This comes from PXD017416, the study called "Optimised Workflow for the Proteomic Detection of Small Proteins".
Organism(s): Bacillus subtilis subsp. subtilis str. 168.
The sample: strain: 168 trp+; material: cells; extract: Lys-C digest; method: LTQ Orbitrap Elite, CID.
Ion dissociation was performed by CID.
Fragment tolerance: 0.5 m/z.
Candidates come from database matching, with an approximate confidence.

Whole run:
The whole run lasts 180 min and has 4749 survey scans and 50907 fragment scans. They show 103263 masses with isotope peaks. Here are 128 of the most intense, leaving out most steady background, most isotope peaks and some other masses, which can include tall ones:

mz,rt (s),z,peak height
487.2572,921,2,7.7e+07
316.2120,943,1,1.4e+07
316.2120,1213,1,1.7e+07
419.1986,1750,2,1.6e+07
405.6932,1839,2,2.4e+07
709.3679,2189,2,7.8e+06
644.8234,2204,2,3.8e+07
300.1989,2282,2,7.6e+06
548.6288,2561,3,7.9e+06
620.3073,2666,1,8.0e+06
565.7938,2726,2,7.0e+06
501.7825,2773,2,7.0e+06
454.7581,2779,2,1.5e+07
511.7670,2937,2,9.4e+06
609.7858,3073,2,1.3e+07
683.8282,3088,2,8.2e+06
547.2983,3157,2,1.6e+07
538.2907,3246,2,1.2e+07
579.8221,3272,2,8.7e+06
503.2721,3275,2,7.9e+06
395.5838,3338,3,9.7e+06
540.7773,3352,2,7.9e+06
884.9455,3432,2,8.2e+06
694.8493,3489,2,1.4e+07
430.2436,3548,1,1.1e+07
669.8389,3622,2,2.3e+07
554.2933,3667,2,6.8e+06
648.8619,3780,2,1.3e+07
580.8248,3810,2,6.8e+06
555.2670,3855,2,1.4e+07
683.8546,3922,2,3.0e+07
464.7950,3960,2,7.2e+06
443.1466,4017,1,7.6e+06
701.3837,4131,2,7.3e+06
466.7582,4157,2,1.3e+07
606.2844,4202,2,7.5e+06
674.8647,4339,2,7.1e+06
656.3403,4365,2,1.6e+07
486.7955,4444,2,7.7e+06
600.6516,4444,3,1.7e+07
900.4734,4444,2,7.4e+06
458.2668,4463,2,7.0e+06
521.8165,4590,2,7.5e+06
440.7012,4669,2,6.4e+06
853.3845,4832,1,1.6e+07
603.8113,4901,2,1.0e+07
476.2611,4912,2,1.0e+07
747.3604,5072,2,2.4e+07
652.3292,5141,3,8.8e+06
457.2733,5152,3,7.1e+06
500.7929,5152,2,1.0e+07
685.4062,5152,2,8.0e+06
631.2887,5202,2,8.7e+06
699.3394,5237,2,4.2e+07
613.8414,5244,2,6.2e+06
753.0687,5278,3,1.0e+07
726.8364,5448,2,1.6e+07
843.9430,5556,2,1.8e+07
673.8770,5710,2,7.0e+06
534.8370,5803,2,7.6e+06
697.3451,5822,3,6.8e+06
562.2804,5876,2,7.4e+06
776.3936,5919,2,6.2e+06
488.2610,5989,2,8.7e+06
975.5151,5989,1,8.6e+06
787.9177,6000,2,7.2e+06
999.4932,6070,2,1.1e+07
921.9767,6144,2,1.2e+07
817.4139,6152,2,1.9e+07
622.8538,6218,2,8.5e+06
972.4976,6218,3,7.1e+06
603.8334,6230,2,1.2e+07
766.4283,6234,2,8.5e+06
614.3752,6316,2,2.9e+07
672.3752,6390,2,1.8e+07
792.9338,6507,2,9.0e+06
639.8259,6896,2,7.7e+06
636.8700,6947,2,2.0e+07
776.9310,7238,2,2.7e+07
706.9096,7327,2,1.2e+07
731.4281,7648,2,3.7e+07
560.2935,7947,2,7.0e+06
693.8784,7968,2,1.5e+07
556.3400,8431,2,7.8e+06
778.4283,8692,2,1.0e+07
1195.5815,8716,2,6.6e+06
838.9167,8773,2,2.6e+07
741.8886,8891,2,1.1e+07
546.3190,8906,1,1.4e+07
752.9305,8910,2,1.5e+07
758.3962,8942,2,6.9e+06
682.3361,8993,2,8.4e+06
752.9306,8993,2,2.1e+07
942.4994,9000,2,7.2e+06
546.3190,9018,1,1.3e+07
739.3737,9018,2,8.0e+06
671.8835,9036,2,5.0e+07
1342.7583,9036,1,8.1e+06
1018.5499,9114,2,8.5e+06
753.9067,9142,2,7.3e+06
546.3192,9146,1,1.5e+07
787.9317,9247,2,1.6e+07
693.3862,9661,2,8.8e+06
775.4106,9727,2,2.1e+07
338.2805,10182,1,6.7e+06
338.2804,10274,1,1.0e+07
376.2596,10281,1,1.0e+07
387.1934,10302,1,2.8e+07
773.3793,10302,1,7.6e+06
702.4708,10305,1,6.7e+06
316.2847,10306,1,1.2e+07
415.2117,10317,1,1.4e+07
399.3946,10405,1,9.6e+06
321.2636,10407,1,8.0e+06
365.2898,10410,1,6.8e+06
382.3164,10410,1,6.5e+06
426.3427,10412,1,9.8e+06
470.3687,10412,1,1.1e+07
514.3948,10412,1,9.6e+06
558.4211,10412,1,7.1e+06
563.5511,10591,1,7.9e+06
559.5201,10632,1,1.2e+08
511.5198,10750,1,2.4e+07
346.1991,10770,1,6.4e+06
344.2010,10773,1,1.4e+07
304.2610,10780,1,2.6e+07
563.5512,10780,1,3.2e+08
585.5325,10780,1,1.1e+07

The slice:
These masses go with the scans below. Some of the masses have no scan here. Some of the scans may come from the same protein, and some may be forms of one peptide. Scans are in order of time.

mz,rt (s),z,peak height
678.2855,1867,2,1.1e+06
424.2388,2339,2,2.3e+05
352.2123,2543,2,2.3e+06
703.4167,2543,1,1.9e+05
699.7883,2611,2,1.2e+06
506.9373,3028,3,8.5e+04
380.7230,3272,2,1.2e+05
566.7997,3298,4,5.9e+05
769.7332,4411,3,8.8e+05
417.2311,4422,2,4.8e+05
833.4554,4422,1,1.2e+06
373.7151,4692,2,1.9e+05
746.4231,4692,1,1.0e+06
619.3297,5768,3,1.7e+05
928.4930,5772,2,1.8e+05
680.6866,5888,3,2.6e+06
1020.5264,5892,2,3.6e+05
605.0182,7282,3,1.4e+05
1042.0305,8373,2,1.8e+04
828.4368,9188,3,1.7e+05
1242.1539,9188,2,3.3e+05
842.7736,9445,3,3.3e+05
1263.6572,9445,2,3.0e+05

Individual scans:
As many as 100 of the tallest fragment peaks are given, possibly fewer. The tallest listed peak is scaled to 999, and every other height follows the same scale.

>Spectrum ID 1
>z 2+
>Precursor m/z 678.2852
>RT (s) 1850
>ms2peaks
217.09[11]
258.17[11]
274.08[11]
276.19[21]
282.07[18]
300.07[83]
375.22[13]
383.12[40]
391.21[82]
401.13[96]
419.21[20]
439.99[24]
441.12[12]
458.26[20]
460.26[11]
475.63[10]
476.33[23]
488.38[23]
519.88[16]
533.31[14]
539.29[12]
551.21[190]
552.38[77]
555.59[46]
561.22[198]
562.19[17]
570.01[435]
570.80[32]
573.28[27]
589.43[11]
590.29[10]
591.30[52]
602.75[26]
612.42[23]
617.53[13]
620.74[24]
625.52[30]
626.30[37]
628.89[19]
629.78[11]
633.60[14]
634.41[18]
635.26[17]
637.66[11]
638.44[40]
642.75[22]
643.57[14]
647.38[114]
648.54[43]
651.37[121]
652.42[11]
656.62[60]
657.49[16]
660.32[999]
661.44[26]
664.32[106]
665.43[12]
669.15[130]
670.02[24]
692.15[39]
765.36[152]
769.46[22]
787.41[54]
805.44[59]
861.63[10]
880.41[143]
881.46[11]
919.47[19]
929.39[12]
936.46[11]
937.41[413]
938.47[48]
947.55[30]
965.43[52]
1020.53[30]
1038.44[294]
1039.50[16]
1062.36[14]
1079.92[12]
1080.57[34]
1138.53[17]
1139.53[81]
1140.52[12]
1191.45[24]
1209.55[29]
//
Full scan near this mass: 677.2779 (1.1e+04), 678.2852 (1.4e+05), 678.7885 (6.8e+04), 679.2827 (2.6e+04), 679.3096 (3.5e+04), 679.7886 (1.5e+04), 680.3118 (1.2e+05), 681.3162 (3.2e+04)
Assignment: DTTTGDTLC(cam)DEK - confident
Explained peaks: 570.01 y10^2+, 937.41 y8, 1038.44 y9, 561.22 y10-H2O^2+, 551.21 y4, 765.36 y6, 880.41 y7, 669.15 prec-H2O^2+, 647.38 y5-NH3, 664.32 y5, 401.13 b4-H2O, 300.07 b3-H2O, 391.21 y3, 1139.53 y10, 552.38 y4 13C, 805.44 b8, 787.41 b8-H2O, 591.30 b6, 965.43 b9, 938.47 y8 13C, 648.54 y5-NH3 13C, 383.12 y6^2+, 692.15 b7, 1080.57 b10, 1020.53 y9-H2O, 1209.55 b11, 573.28 b6-H2O, 620.74 y11^2+, 1191.45 b11-H2O, 476.33 b5, 276.19 y2, 419.21 b4, 458.26 b5-H2O, 1039.50 y9 13C, 665.43 y5 13C, 1140.52 y10 13C, 881.46 y7 13C

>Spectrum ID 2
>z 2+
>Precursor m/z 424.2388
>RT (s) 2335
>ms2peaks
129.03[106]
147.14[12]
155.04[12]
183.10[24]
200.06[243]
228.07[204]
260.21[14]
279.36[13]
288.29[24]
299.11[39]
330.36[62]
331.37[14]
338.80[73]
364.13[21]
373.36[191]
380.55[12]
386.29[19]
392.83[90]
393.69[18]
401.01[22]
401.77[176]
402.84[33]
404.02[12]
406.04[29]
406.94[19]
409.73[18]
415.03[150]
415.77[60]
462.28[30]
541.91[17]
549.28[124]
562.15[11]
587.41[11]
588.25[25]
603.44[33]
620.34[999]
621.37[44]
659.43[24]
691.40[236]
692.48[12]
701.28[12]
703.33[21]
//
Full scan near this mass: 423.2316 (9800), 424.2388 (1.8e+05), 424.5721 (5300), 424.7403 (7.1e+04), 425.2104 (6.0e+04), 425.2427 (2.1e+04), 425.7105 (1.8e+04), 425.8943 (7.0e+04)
Assignment: (cam)-VAASMALK - likely
Explained peaks: 620.34 y6, 200.06 a2, 691.40 y7, 228.07 b2, 415.03 prec-H2O^2+, 549.28 y5, 129.03 a1 or y1-H2O, 621.37 y6 13C, 299.11 b3, 603.44 y6-NH3, 462.28 y4, 588.25 b6, 260.21 y2, 147.14 y1, 692.48 y7 13C

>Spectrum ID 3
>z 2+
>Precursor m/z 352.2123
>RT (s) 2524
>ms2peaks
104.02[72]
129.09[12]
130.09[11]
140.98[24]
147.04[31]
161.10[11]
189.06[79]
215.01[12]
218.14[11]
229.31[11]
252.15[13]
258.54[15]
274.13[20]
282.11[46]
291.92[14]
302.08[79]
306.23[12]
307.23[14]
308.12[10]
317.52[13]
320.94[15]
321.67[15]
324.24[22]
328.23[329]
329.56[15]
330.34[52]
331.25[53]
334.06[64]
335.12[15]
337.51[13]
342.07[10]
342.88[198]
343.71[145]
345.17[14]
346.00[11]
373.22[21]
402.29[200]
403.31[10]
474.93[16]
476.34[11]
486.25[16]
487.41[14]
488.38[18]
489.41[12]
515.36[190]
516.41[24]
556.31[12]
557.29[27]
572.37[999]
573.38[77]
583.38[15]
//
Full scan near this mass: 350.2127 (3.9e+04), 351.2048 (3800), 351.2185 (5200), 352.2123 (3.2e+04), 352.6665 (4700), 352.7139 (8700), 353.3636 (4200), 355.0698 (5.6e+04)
Assignment: MGIALAK - confident
Explained peaks: 572.37 y6, 402.29 y4, 342.88 prec-H2O^2+, 515.36 y5, 302.08 b3, 189.06 b2, 573.38 y6 13C, 331.25 y3, 147.04 y1, 557.29 b6, 516.41 y5 13C, 373.22 b4, 274.13 a3, 403.31 y4 13C

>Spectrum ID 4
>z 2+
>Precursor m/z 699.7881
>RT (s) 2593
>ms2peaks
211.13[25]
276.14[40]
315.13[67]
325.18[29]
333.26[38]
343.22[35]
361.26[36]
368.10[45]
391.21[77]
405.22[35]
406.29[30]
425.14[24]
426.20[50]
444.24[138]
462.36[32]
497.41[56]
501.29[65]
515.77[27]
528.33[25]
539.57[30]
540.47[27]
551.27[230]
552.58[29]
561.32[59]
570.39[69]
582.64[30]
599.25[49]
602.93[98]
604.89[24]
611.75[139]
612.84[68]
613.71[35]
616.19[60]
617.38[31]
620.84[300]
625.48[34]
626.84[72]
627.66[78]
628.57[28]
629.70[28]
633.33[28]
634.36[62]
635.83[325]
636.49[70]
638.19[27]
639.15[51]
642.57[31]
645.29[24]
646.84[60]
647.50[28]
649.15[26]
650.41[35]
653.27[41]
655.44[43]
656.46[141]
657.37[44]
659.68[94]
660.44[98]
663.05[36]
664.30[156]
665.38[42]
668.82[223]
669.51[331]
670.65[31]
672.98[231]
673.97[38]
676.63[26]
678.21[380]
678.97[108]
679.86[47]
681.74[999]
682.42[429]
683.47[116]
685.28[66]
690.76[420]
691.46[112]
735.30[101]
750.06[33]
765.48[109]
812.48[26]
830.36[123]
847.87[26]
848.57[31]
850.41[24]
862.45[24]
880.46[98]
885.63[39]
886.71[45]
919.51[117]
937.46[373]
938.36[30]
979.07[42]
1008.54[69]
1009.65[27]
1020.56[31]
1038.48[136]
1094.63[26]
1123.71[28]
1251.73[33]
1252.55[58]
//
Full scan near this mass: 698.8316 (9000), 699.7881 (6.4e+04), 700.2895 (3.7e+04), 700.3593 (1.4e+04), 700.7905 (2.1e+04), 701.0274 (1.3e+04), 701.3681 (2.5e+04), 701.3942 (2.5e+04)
Against scan 1, the neutral mass is about 43.01 Da heavier. Recurring here: scan 1's y3, y4, y5, y6, y7, y8, y9 and y11^2+. Moved by the same mass: scan 1's b4 to 462.36, b6 to 634.36, b7 to 735.30, b9 to 1008.54, b11 to 1252.55.
Assignment: (carb)-DTTTGDTLC(cam)DEK - likely
Explained peaks: 690.76 prec-H2O^2+, 937.46 y8, 620.84 y11^2+, 551.27 y4, 664.30 y5, 444.24 b4-H2O, 1038.48 y9, 830.36 b8-H2O, 919.51 y8-H2O, 765.48 y6, 735.30 b7, 880.46 y7, 391.21 y3, 1008.54 b9, 501.29 b5-H2O, 634.36 b6, 616.19 b6-H2O, 1252.55 b11, 665.38 y5 13C, 276.14 y2, 333.26 a3, 361.26 b3, 343.22 b3-H2O, 462.36 b4, 1020.56 y9-H2O, 617.38 b6-H2O 13C, 938.36 y8 13C, 1009.65 b9 13C, 862.45 y7-H2O

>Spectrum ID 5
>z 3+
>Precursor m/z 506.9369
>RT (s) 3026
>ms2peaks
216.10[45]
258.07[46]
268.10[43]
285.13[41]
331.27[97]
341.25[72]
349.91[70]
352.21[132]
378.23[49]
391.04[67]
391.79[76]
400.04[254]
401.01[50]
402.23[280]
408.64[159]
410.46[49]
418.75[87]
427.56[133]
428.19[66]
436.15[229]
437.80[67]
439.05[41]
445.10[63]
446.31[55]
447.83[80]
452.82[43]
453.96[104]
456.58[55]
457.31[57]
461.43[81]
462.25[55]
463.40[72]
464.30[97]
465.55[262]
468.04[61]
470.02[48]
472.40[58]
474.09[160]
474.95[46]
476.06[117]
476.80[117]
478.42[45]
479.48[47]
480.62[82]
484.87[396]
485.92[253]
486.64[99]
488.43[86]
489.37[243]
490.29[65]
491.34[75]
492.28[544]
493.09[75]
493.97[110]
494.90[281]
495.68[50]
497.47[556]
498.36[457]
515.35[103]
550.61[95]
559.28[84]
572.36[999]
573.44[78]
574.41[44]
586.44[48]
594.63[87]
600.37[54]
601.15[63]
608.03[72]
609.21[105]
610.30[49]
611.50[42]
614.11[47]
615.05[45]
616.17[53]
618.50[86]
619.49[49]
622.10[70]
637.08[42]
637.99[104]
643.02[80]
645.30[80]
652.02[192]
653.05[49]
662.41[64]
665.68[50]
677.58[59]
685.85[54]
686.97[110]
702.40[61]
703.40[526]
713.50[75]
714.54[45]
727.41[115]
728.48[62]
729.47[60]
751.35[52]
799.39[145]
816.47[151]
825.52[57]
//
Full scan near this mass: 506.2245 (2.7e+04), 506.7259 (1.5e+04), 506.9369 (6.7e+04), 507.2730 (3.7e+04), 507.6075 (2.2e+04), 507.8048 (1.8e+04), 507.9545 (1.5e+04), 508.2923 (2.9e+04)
Compared with scan 3, this peptide measures about 815.38 Da heavier. Recurring here: scan 3's y3, y5 and y6.
Assignment: SKADQDK(carb)MGIALAK - probable
Explained peaks: 572.36 y6, 703.40 y7, 402.23 y4 or b4, 408.64 b7^2+, 816.47 b7, 352.21 y7^2+, 686.97 b13^2+, 515.35 y5, 331.27 y3, 559.28 b10^2+ or y10^2+, 645.30 b6, 573.44 y6 13C, 216.10 b2

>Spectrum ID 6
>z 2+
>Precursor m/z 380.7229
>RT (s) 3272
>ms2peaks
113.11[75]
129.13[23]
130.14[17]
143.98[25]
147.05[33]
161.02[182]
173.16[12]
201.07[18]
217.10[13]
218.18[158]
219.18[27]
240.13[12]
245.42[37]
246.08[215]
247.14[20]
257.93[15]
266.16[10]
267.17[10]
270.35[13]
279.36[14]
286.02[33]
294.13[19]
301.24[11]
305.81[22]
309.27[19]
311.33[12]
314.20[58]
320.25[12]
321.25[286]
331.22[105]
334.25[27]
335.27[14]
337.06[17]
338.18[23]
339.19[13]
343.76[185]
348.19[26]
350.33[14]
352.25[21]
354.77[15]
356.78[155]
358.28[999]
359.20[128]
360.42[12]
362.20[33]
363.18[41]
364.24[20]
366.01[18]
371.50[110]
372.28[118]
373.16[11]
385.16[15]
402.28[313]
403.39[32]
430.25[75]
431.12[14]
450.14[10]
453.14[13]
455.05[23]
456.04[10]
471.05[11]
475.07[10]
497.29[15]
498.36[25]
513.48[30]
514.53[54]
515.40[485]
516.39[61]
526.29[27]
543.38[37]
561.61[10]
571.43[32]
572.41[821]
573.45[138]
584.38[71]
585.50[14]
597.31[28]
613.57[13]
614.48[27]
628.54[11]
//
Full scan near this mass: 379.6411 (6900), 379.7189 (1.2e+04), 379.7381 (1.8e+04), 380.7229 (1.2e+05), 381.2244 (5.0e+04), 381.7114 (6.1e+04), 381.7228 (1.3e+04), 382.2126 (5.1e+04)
Relative to scan 3, this peptide measures about 57.02 Da heavier. Recurring here: scan 3's y1, y4, y5 and y6. Shifted by that mass: that scan's b2 to 246.08, b3 to 359.20, b4 to 430.25, b6 to 614.48.
Assignment: (cam)-MGIALAK - probable
Explained peaks: 572.41 y6, 515.40 y5, 402.28 y4, 246.08 b2, 161.02 a1, 218.18 y2, 573.45 y6 13C, 359.20 b3, 371.50 prec-H2O^2+, 331.22 y3 or a3, 430.25 b4, 516.39 y5 13C, 314.20 y3-NH3, 543.38 b5, 147.05 y1, 403.39 y4 13C, 614.48 b6, 498.36 y5-NH3, 129.13 y1-H2O, 431.12 b4 13C

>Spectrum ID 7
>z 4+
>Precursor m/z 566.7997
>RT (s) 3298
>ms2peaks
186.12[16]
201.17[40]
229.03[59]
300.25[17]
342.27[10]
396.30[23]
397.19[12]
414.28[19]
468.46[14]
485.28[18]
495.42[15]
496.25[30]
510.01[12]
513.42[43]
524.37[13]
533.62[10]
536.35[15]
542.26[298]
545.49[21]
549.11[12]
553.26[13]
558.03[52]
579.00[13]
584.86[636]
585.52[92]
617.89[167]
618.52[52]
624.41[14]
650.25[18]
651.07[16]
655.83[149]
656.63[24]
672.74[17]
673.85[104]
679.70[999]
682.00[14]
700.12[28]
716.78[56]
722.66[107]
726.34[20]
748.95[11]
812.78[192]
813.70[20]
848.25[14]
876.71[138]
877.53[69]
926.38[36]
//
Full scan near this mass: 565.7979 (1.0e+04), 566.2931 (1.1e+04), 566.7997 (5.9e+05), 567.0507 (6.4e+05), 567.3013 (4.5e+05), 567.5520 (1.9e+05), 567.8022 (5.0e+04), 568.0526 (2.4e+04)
Assignment: VEANVGAPQVAYRETFRTGAK - confident
Explained peaks: 679.70 y6 or y19^3+, 584.86 y16^3+, 542.26 y14^3+ or a6, 812.78 y14^2+, 617.89 y17^3+, 655.83 y18^3+, 876.71 y16^2+, 722.66 y20^3+, 673.85 y19-H2O^3+ or y19-NH3^3+, 229.03 b2, 513.42 b5, 926.38 y17^2+, 496.25 b5-NH3, 700.12 y12^2+, 396.30 b4-H2O

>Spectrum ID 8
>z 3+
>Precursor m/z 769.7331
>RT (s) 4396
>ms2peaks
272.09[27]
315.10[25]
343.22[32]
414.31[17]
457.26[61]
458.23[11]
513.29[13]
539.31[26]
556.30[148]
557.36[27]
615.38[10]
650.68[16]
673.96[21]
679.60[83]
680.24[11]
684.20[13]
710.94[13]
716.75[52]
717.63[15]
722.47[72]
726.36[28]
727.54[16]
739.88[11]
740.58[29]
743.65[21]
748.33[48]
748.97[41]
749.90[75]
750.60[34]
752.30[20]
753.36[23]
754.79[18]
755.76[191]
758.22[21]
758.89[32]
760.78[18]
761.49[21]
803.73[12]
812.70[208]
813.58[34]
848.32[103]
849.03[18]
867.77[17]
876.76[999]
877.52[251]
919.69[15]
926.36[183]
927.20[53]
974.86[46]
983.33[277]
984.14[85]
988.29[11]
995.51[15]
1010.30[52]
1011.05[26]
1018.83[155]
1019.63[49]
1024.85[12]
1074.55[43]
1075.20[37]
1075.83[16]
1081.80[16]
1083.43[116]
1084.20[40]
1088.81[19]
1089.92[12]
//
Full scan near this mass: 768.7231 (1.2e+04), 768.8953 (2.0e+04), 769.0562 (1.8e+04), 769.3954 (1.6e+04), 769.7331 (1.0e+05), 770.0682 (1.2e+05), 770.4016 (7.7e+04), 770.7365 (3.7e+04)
Assignment: (carb)-VEANVGAPQVAYRETFRTGAK - possible
Explained peaks: 876.76 y16^2+, 983.33 y18^2+, 812.70 y14^2+, 926.36 y17^2+, 1018.83 y19^2+, 556.30 b5, 1083.43 y20^2+, 848.32 y15^2+, 679.60 y6 or y19^3+, 457.26 b4, 343.22 b3, 272.09 b2, 557.36 b5 13C, 539.31 b5-NH3, 458.23 b4 13C

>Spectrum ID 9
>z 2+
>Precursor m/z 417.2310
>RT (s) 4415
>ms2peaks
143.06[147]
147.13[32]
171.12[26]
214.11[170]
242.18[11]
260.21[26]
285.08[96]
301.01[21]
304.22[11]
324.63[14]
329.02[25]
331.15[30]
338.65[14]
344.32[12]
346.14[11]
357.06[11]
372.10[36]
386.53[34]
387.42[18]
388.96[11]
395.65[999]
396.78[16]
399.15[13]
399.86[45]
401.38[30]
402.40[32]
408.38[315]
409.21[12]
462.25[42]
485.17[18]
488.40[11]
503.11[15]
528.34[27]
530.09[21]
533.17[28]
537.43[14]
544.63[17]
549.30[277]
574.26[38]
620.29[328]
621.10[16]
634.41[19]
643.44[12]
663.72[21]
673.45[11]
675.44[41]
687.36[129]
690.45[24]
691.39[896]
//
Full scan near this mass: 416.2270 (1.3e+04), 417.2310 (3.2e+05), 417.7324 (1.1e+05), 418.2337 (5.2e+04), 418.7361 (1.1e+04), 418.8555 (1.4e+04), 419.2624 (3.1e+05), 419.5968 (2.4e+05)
Assignment: (carb)-VAASMALK - probable
Explained peaks: 691.39 y7, 620.29 y6, 408.38 prec-H2O^2+, 549.30 y5, 214.11 b2, 143.06 b1, 687.36 b7, 285.08 b3, 462.25 y4, 574.26 b6, 372.10 b4, 147.13 y1, 331.15 y3, 260.21 y2, 621.10 y6 13C

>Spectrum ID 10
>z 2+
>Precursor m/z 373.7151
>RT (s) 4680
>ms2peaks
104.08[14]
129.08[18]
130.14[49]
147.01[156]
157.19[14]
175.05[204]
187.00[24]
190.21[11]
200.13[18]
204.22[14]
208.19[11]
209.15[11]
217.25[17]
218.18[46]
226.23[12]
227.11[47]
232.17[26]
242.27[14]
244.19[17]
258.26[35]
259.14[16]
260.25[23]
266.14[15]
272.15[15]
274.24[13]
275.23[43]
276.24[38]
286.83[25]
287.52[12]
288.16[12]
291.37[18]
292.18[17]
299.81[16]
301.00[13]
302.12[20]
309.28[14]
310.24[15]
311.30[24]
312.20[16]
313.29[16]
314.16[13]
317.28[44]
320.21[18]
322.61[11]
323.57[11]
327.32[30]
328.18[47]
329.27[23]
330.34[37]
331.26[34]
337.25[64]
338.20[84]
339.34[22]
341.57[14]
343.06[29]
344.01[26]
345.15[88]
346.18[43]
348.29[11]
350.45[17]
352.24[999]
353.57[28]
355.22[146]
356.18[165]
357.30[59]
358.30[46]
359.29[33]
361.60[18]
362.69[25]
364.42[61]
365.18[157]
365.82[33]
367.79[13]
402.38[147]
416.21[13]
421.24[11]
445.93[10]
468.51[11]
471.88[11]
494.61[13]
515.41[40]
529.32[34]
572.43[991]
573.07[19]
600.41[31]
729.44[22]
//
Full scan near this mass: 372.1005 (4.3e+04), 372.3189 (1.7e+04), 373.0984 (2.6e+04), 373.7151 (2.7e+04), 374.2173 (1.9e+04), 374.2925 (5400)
Compared with scan 6, the neutral mass is about 14.02 Da lighter. Recurring here: scan 6's y2, y4, y5 and y6. Shifted by that mass: scan 6's b2 to 232.17, b3 to 345.15, b5 to 529.32, b6 to 600.41.
Assignment: (carb)-MGIALAK - probable
Explained peaks: 572.43 y6, 175.05 b1, 147.01 a1 or y1, 402.38 y4, 345.15 b3, 130.14 y1-NH3, 218.18 y2, 317.28 a3, 515.41 y5, 258.26 y5^2+, 529.32 b5, 331.26 y3, 600.41 b6, 327.32 b3-H2O, 232.17 b2

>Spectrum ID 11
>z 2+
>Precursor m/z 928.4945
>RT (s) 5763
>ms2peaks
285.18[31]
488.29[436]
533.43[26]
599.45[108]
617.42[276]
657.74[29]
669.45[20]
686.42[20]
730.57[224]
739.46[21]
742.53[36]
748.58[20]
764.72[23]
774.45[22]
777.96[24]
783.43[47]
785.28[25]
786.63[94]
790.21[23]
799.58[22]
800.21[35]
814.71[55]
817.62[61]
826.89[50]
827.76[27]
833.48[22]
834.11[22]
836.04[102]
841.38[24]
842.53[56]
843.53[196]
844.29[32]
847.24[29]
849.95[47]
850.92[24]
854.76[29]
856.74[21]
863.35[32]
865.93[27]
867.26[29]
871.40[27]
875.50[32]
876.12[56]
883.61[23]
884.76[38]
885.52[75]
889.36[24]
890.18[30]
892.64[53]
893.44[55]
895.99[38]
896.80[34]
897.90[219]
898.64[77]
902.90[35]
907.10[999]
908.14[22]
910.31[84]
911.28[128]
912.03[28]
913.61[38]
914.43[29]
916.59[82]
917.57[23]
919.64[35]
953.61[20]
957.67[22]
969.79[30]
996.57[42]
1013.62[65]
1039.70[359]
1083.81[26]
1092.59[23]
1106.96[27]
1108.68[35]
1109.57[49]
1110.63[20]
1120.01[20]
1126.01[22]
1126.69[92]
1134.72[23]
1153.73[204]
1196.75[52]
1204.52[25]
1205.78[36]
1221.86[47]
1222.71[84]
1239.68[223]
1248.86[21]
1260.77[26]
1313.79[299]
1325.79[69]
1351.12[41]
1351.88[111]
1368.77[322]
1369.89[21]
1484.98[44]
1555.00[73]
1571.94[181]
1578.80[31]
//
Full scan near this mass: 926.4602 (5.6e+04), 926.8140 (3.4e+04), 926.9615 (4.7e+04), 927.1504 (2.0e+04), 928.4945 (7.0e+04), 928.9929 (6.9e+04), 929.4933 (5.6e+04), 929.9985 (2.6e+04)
Assignment: NAVSK(carb)C(cam)NPVLLEPIMK - probable
Explained peaks: 488.29 y4, 1039.70 y9, 1368.77 b12, 1313.79 y11, 617.42 y5, 730.57 y6, 1239.68 b11, 1153.73 y10, 843.53 y7, 1571.94 y13, 1351.88 b12-NH3, 599.45 y5-H2O, 836.04 y14^2+, 786.63 y13^2+, 1126.69 b10, 1222.71 b11-NH3, 1013.62 b9, 1109.57 b10-NH3, 996.57 b9-NH3, 1108.68 b10-H2O, 285.18 b3, 1369.89 b12 13C, 686.42 b6-NH3, 1110.63 b10-NH3 13C

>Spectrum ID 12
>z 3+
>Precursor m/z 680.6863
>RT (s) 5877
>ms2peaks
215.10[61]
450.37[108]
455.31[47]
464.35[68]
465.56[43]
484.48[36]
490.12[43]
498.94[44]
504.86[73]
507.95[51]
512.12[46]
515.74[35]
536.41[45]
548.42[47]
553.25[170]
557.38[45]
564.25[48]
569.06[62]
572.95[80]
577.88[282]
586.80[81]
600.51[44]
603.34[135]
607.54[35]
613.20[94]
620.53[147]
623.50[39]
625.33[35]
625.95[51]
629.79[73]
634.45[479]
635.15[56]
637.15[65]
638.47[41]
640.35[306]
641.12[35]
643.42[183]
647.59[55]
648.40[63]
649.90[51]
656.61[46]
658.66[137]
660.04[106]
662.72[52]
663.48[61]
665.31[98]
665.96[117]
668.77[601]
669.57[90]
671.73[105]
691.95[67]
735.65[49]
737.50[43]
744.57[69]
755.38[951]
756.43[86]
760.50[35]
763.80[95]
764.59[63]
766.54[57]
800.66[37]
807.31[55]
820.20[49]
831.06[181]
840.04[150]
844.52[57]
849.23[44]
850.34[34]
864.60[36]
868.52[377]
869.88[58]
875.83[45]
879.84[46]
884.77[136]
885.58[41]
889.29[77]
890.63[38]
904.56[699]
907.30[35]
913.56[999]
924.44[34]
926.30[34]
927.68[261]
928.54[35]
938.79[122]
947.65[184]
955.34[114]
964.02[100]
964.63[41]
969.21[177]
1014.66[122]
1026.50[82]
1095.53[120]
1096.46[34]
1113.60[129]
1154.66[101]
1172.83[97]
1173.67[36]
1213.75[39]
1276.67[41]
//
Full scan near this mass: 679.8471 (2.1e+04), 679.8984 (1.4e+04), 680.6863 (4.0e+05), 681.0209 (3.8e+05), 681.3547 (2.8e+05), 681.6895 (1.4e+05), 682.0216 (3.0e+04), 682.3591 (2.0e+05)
Assignment: LTFFRVYSGTLDSGSYVK - confident
Explained peaks: 913.56 y16^2+, 755.38 y7, 904.56 y16-H2O^2+, 634.45 b11-H2O^2+, 868.52 y8, 640.35 y6, 577.88 b10-H2O^2+, 927.68 b7, 947.65 b17^2+, 643.42 b11^2+ or y17^3+, 831.06 y15-H2O^2+, 553.25 y5, 840.04 y15^2+, 1113.60 y11, 1014.66 b8, 938.79 b17-H2O^2+, 1095.53 y11-H2O, 1154.66 b10-H2O, 964.02 y17^2+, 665.31 b5, 1172.83 b10, 756.43 y7 13C, 1026.50 y10, 586.80 b10^2+, 744.57 b13^2+, 648.40 b5-NH3, 215.10 b2, 766.54 y14^2+, 557.38 y11^2+, 1276.67 y12, 1173.67 b10 13C, 928.54 b7 13C, 1096.46 y11-H2O 13C

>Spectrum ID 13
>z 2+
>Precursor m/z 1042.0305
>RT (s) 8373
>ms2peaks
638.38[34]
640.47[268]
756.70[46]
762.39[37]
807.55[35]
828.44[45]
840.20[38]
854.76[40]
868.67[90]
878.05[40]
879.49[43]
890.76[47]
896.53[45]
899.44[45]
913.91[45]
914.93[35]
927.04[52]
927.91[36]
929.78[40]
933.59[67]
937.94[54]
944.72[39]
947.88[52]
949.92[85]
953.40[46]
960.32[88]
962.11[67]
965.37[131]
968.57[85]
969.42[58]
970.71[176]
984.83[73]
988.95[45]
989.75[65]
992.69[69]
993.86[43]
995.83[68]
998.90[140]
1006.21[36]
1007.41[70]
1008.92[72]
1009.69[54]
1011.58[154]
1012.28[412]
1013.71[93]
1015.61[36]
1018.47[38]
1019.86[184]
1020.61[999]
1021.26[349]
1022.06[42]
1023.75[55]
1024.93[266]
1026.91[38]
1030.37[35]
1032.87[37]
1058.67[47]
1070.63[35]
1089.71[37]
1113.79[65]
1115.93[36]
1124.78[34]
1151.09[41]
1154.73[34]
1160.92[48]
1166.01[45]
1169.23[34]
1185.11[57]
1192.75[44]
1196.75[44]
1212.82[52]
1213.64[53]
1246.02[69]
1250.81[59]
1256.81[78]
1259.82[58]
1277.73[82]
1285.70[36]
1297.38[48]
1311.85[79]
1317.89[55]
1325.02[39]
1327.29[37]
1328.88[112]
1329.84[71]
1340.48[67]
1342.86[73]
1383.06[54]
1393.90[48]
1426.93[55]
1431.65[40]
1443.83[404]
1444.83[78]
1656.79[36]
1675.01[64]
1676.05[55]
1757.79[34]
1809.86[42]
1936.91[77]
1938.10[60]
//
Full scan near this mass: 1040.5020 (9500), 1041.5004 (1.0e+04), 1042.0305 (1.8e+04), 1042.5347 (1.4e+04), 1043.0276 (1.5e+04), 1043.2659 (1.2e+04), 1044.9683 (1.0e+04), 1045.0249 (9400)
Relative to scan 12, this peptide measures about 43.01 Da heavier. The peaks in common include scan 12's y6, y8 and y11. Shifted by that mass: that scan's b7 to 970.71.
Assignment: (carb)-LTFFRVYSGTLDSGSYVK - probable
Explained peaks: 1443.83 b12, 640.47 y6, 970.71 b7, 1328.88 b11, 868.67 y8, 960.32 b17-H2O^2+, 1311.85 b11-NH3, 1444.83 b12 13C, 1329.84 b11 13C, 1113.79 y11, 1675.01 b15, 1676.05 b15 13C, 1426.93 b12-NH3, 807.55 b6

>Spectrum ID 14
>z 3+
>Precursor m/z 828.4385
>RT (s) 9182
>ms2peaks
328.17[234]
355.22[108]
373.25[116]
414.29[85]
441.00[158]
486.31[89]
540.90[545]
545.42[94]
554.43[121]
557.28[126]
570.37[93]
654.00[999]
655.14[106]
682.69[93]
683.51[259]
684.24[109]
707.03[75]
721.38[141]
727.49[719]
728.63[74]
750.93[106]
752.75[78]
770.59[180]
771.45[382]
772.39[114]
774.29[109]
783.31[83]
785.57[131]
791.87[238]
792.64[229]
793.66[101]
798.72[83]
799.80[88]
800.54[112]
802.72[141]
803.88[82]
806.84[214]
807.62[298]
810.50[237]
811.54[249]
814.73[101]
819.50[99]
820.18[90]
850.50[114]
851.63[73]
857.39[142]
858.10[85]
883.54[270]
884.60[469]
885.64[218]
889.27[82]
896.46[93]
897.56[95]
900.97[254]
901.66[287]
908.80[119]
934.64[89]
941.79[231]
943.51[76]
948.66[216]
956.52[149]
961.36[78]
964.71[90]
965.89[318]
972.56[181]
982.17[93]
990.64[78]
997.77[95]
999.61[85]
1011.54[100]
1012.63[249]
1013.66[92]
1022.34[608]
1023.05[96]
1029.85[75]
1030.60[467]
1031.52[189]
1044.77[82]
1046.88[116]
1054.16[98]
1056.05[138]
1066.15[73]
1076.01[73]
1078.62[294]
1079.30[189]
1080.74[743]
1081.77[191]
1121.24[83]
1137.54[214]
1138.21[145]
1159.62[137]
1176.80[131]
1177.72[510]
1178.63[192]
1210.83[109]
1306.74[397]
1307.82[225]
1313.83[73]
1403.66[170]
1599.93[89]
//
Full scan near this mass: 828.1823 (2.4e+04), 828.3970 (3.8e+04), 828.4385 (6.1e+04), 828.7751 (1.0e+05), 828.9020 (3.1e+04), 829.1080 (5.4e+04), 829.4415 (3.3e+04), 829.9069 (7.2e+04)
Assignment: DLVILESMEFPEPVIDVAIEPK - confident
Explained peaks: 654.00 y12^2+, 1080.74 y10, 727.49 y13^2+, 1022.34 y18^2+, 540.90 y10^2+, 1177.72 b10, 884.60 y8, 1030.60 b9, 1306.74 y12, 771.45 y7, 965.89 y17^2+, 1078.62 y19^2+, 883.54 b8-H2O, 683.51 b6, 900.97 y16^2+, 1012.63 b9-H2O, 328.17 b3, 1307.82 y12 13C, 885.64 y8 13C, 1178.63 b10 13C, 1081.77 y10 13C, 1031.52 b9 13C, 770.59 b7, 1403.66 b12, 857.39 y15^2+ or b15^2+, 1056.05 b19^2+, 1159.62 b10-H2O, 557.28 y5, 554.43 b5, 373.25 y3, 772.39 y7 13C, 800.54 b14^2+, 750.93 b13^2+, 1013.66 b9-H2O 13C, 486.31 y4, 1599.93 b14, 999.61 b18^2+, 990.64 b18-H2O^2+

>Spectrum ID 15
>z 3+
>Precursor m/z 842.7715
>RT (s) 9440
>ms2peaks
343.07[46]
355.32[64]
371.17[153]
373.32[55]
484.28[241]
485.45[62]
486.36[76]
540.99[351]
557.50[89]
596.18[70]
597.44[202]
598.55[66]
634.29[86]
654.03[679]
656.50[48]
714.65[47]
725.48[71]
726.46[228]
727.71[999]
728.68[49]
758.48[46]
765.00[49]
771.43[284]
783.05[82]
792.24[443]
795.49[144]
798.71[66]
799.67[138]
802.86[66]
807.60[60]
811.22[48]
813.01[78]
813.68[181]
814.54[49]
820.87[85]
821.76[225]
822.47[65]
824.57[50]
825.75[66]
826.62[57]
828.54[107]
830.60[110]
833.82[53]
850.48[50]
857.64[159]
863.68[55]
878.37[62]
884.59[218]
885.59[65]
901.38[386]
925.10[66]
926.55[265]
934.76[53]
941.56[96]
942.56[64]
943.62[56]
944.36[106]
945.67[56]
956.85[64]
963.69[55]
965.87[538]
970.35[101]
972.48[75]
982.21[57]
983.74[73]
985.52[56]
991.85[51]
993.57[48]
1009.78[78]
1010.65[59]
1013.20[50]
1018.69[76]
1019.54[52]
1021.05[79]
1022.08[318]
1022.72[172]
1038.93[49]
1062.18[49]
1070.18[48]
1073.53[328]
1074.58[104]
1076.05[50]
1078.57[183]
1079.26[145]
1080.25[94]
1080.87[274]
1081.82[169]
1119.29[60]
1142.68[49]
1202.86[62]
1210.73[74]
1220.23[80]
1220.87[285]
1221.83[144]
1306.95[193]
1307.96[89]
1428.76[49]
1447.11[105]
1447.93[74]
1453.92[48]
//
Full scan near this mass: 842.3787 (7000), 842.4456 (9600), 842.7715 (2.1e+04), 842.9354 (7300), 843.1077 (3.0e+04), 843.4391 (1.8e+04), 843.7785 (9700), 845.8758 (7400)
Against scan 14, this peptide measures about 43.00 Da heavier. Recurring here: that scan's y10^2+, y12, y12^2+, y13^2+, y16^2+, y17^2+, y18^2+ and y19^2+. Moved by the same mass: scan 14's b3 to 371.17, b5 to 597.44, b6 to 726.46, b9 to 1073.53, b10 to 1220.87.
Assignment: (carb)-DLVILESMEFPEPVIDVAIEPK - probable
Explained peaks: 727.71 y13^2+, 654.03 y12^2+, 965.87 y17^2+, 792.24 y14^2+, 901.38 y16^2+, 540.99 y10^2+, 1073.53 b9, 1022.08 y18^2+, 1220.87 b10, 771.43 y7, 1080.87 y10, 926.55 b8-H2O, 484.28 b4, 726.46 b6, 884.59 y8, 597.44 b5, 1306.95 y12, 1078.57 y19^2+, 1081.82 y10 13C, 857.64 y15^2+, 371.17 b3, 795.49 b7-H2O, 1221.83 b10 13C, 944.36 b8, 1074.58 b9 13C, 1307.96 y12 13C, 557.50 y5, 783.05 y14-H2O^2+, 486.36 y4, 983.74 y9, 598.55 b5 13C, 885.59 y8 13C, 355.32 y3-H2O, 485.45 b4 13C, 373.32 y3, 1428.76 b12-H2O, 1453.92 y13, 656.50 y6

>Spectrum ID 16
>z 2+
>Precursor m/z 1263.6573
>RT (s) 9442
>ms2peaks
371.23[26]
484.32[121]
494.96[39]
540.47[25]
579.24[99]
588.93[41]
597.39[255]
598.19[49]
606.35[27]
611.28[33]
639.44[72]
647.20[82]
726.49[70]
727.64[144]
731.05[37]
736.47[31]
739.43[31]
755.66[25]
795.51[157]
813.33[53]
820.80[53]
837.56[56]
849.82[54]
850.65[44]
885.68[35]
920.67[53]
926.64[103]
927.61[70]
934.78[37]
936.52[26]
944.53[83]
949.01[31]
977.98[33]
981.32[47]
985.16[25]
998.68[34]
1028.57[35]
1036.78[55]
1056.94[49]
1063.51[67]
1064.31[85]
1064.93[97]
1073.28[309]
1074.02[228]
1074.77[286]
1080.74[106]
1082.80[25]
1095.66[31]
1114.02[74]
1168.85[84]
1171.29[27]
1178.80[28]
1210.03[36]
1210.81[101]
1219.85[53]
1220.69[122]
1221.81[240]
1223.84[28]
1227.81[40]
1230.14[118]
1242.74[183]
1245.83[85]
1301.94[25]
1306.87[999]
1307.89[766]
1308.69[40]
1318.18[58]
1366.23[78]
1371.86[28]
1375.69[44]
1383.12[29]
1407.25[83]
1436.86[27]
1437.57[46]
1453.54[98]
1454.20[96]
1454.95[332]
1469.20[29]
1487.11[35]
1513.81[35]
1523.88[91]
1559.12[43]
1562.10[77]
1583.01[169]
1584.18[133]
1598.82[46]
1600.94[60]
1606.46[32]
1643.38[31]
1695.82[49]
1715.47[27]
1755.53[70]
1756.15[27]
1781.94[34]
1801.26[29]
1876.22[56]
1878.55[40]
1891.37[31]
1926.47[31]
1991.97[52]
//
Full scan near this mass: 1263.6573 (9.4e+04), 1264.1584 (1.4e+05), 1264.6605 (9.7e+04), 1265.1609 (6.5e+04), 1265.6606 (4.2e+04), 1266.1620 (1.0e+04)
The same neutral mass as scan 15, at another charge and at about the same time. Recurring here: scan 15's b5, b6, b8, b9, b10, y10, y12 and y13^2+.
Assignment: (carb)-DLVILESMEFPEPVIDVAIEPK - probable
Explained peaks: 1306.87 y12, 1307.89 y12 13C, 1073.28 b9, 597.39 b5, 1583.01 y14, 795.51 b7-H2O, 727.64 y13^2+, 1584.18 y14 13C, 1220.69 b10, 484.32 b4, 1080.74 y10, 926.64 b8-H2O, 579.24 b5-H2O, 944.53 b8, 639.44 y6-NH3, 927.61 b8-H2O 13C, 726.49 b6, 598.19 b5 13C, 1436.86 y13-NH3, 1756.15 b15, 371.23 b3, 540.47 y5-NH3

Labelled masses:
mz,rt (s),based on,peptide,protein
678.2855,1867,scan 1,DTTTGDTLC(cam)DEK,fusA
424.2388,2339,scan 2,(cam)-VAASMALK (uncertain),"fusA, if the peptide is right"
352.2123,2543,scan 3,MGIALAK,fusA
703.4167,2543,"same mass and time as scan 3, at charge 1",MGIALAK,fusA
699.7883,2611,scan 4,(carb)-DTTTGDTLC(cam)DEK (uncertain),"fusA, if the peptide is right"
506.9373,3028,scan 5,SKADQDK(carb)MGIALAK,fusA
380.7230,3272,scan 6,(cam)-MGIALAK,fusA
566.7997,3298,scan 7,VEANVGAPQVAYRETFRTGAK,fusA
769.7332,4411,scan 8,(carb)-VEANVGAPQVAYRETFRTGAK (only a guess),"fusA, if the peptide is right"
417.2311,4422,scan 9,(carb)-VAASMALK,fusA
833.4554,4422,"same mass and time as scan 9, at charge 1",(carb)-VAASMALK,fusA
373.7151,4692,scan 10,(carb)-MGIALAK,fusA
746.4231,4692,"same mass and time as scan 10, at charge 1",(carb)-MGIALAK,fusA
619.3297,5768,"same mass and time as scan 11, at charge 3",NAVSK(carb)C(cam)NPVLLEPIMK,fusA
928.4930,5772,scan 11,NAVSK(carb)C(cam)NPVLLEPIMK,fusA
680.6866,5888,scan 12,LTFFRVYSGTLDSGSYVK,fusA
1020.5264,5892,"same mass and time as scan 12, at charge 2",LTFFRVYSGTLDSGSYVK,fusA
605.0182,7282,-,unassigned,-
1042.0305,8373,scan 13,(carb)-LTFFRVYSGTLDSGSYVK,fusA
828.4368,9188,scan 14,DLVILESMEFPEPVIDVAIEPK,fusA
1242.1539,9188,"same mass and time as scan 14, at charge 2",DLVILESMEFPEPVIDVAIEPK,fusA
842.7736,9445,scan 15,(carb)-DLVILESMEFPEPVIDVAIEPK,fusA
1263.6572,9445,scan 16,(carb)-DLVILESMEFPEPVIDVAIEPK,fusA

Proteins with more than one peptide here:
- Scans 1, 3, 5, 6, 7, 9, 10, 11, 12, 13, 14, 15 and 16: 8 peptides of Elongation factor G (fusA, P80868). These scans cover residues 324-341, 381-428, 470-490 and 582-605 of its 692 residues. Scans 2, 4 and 8 may belong here too.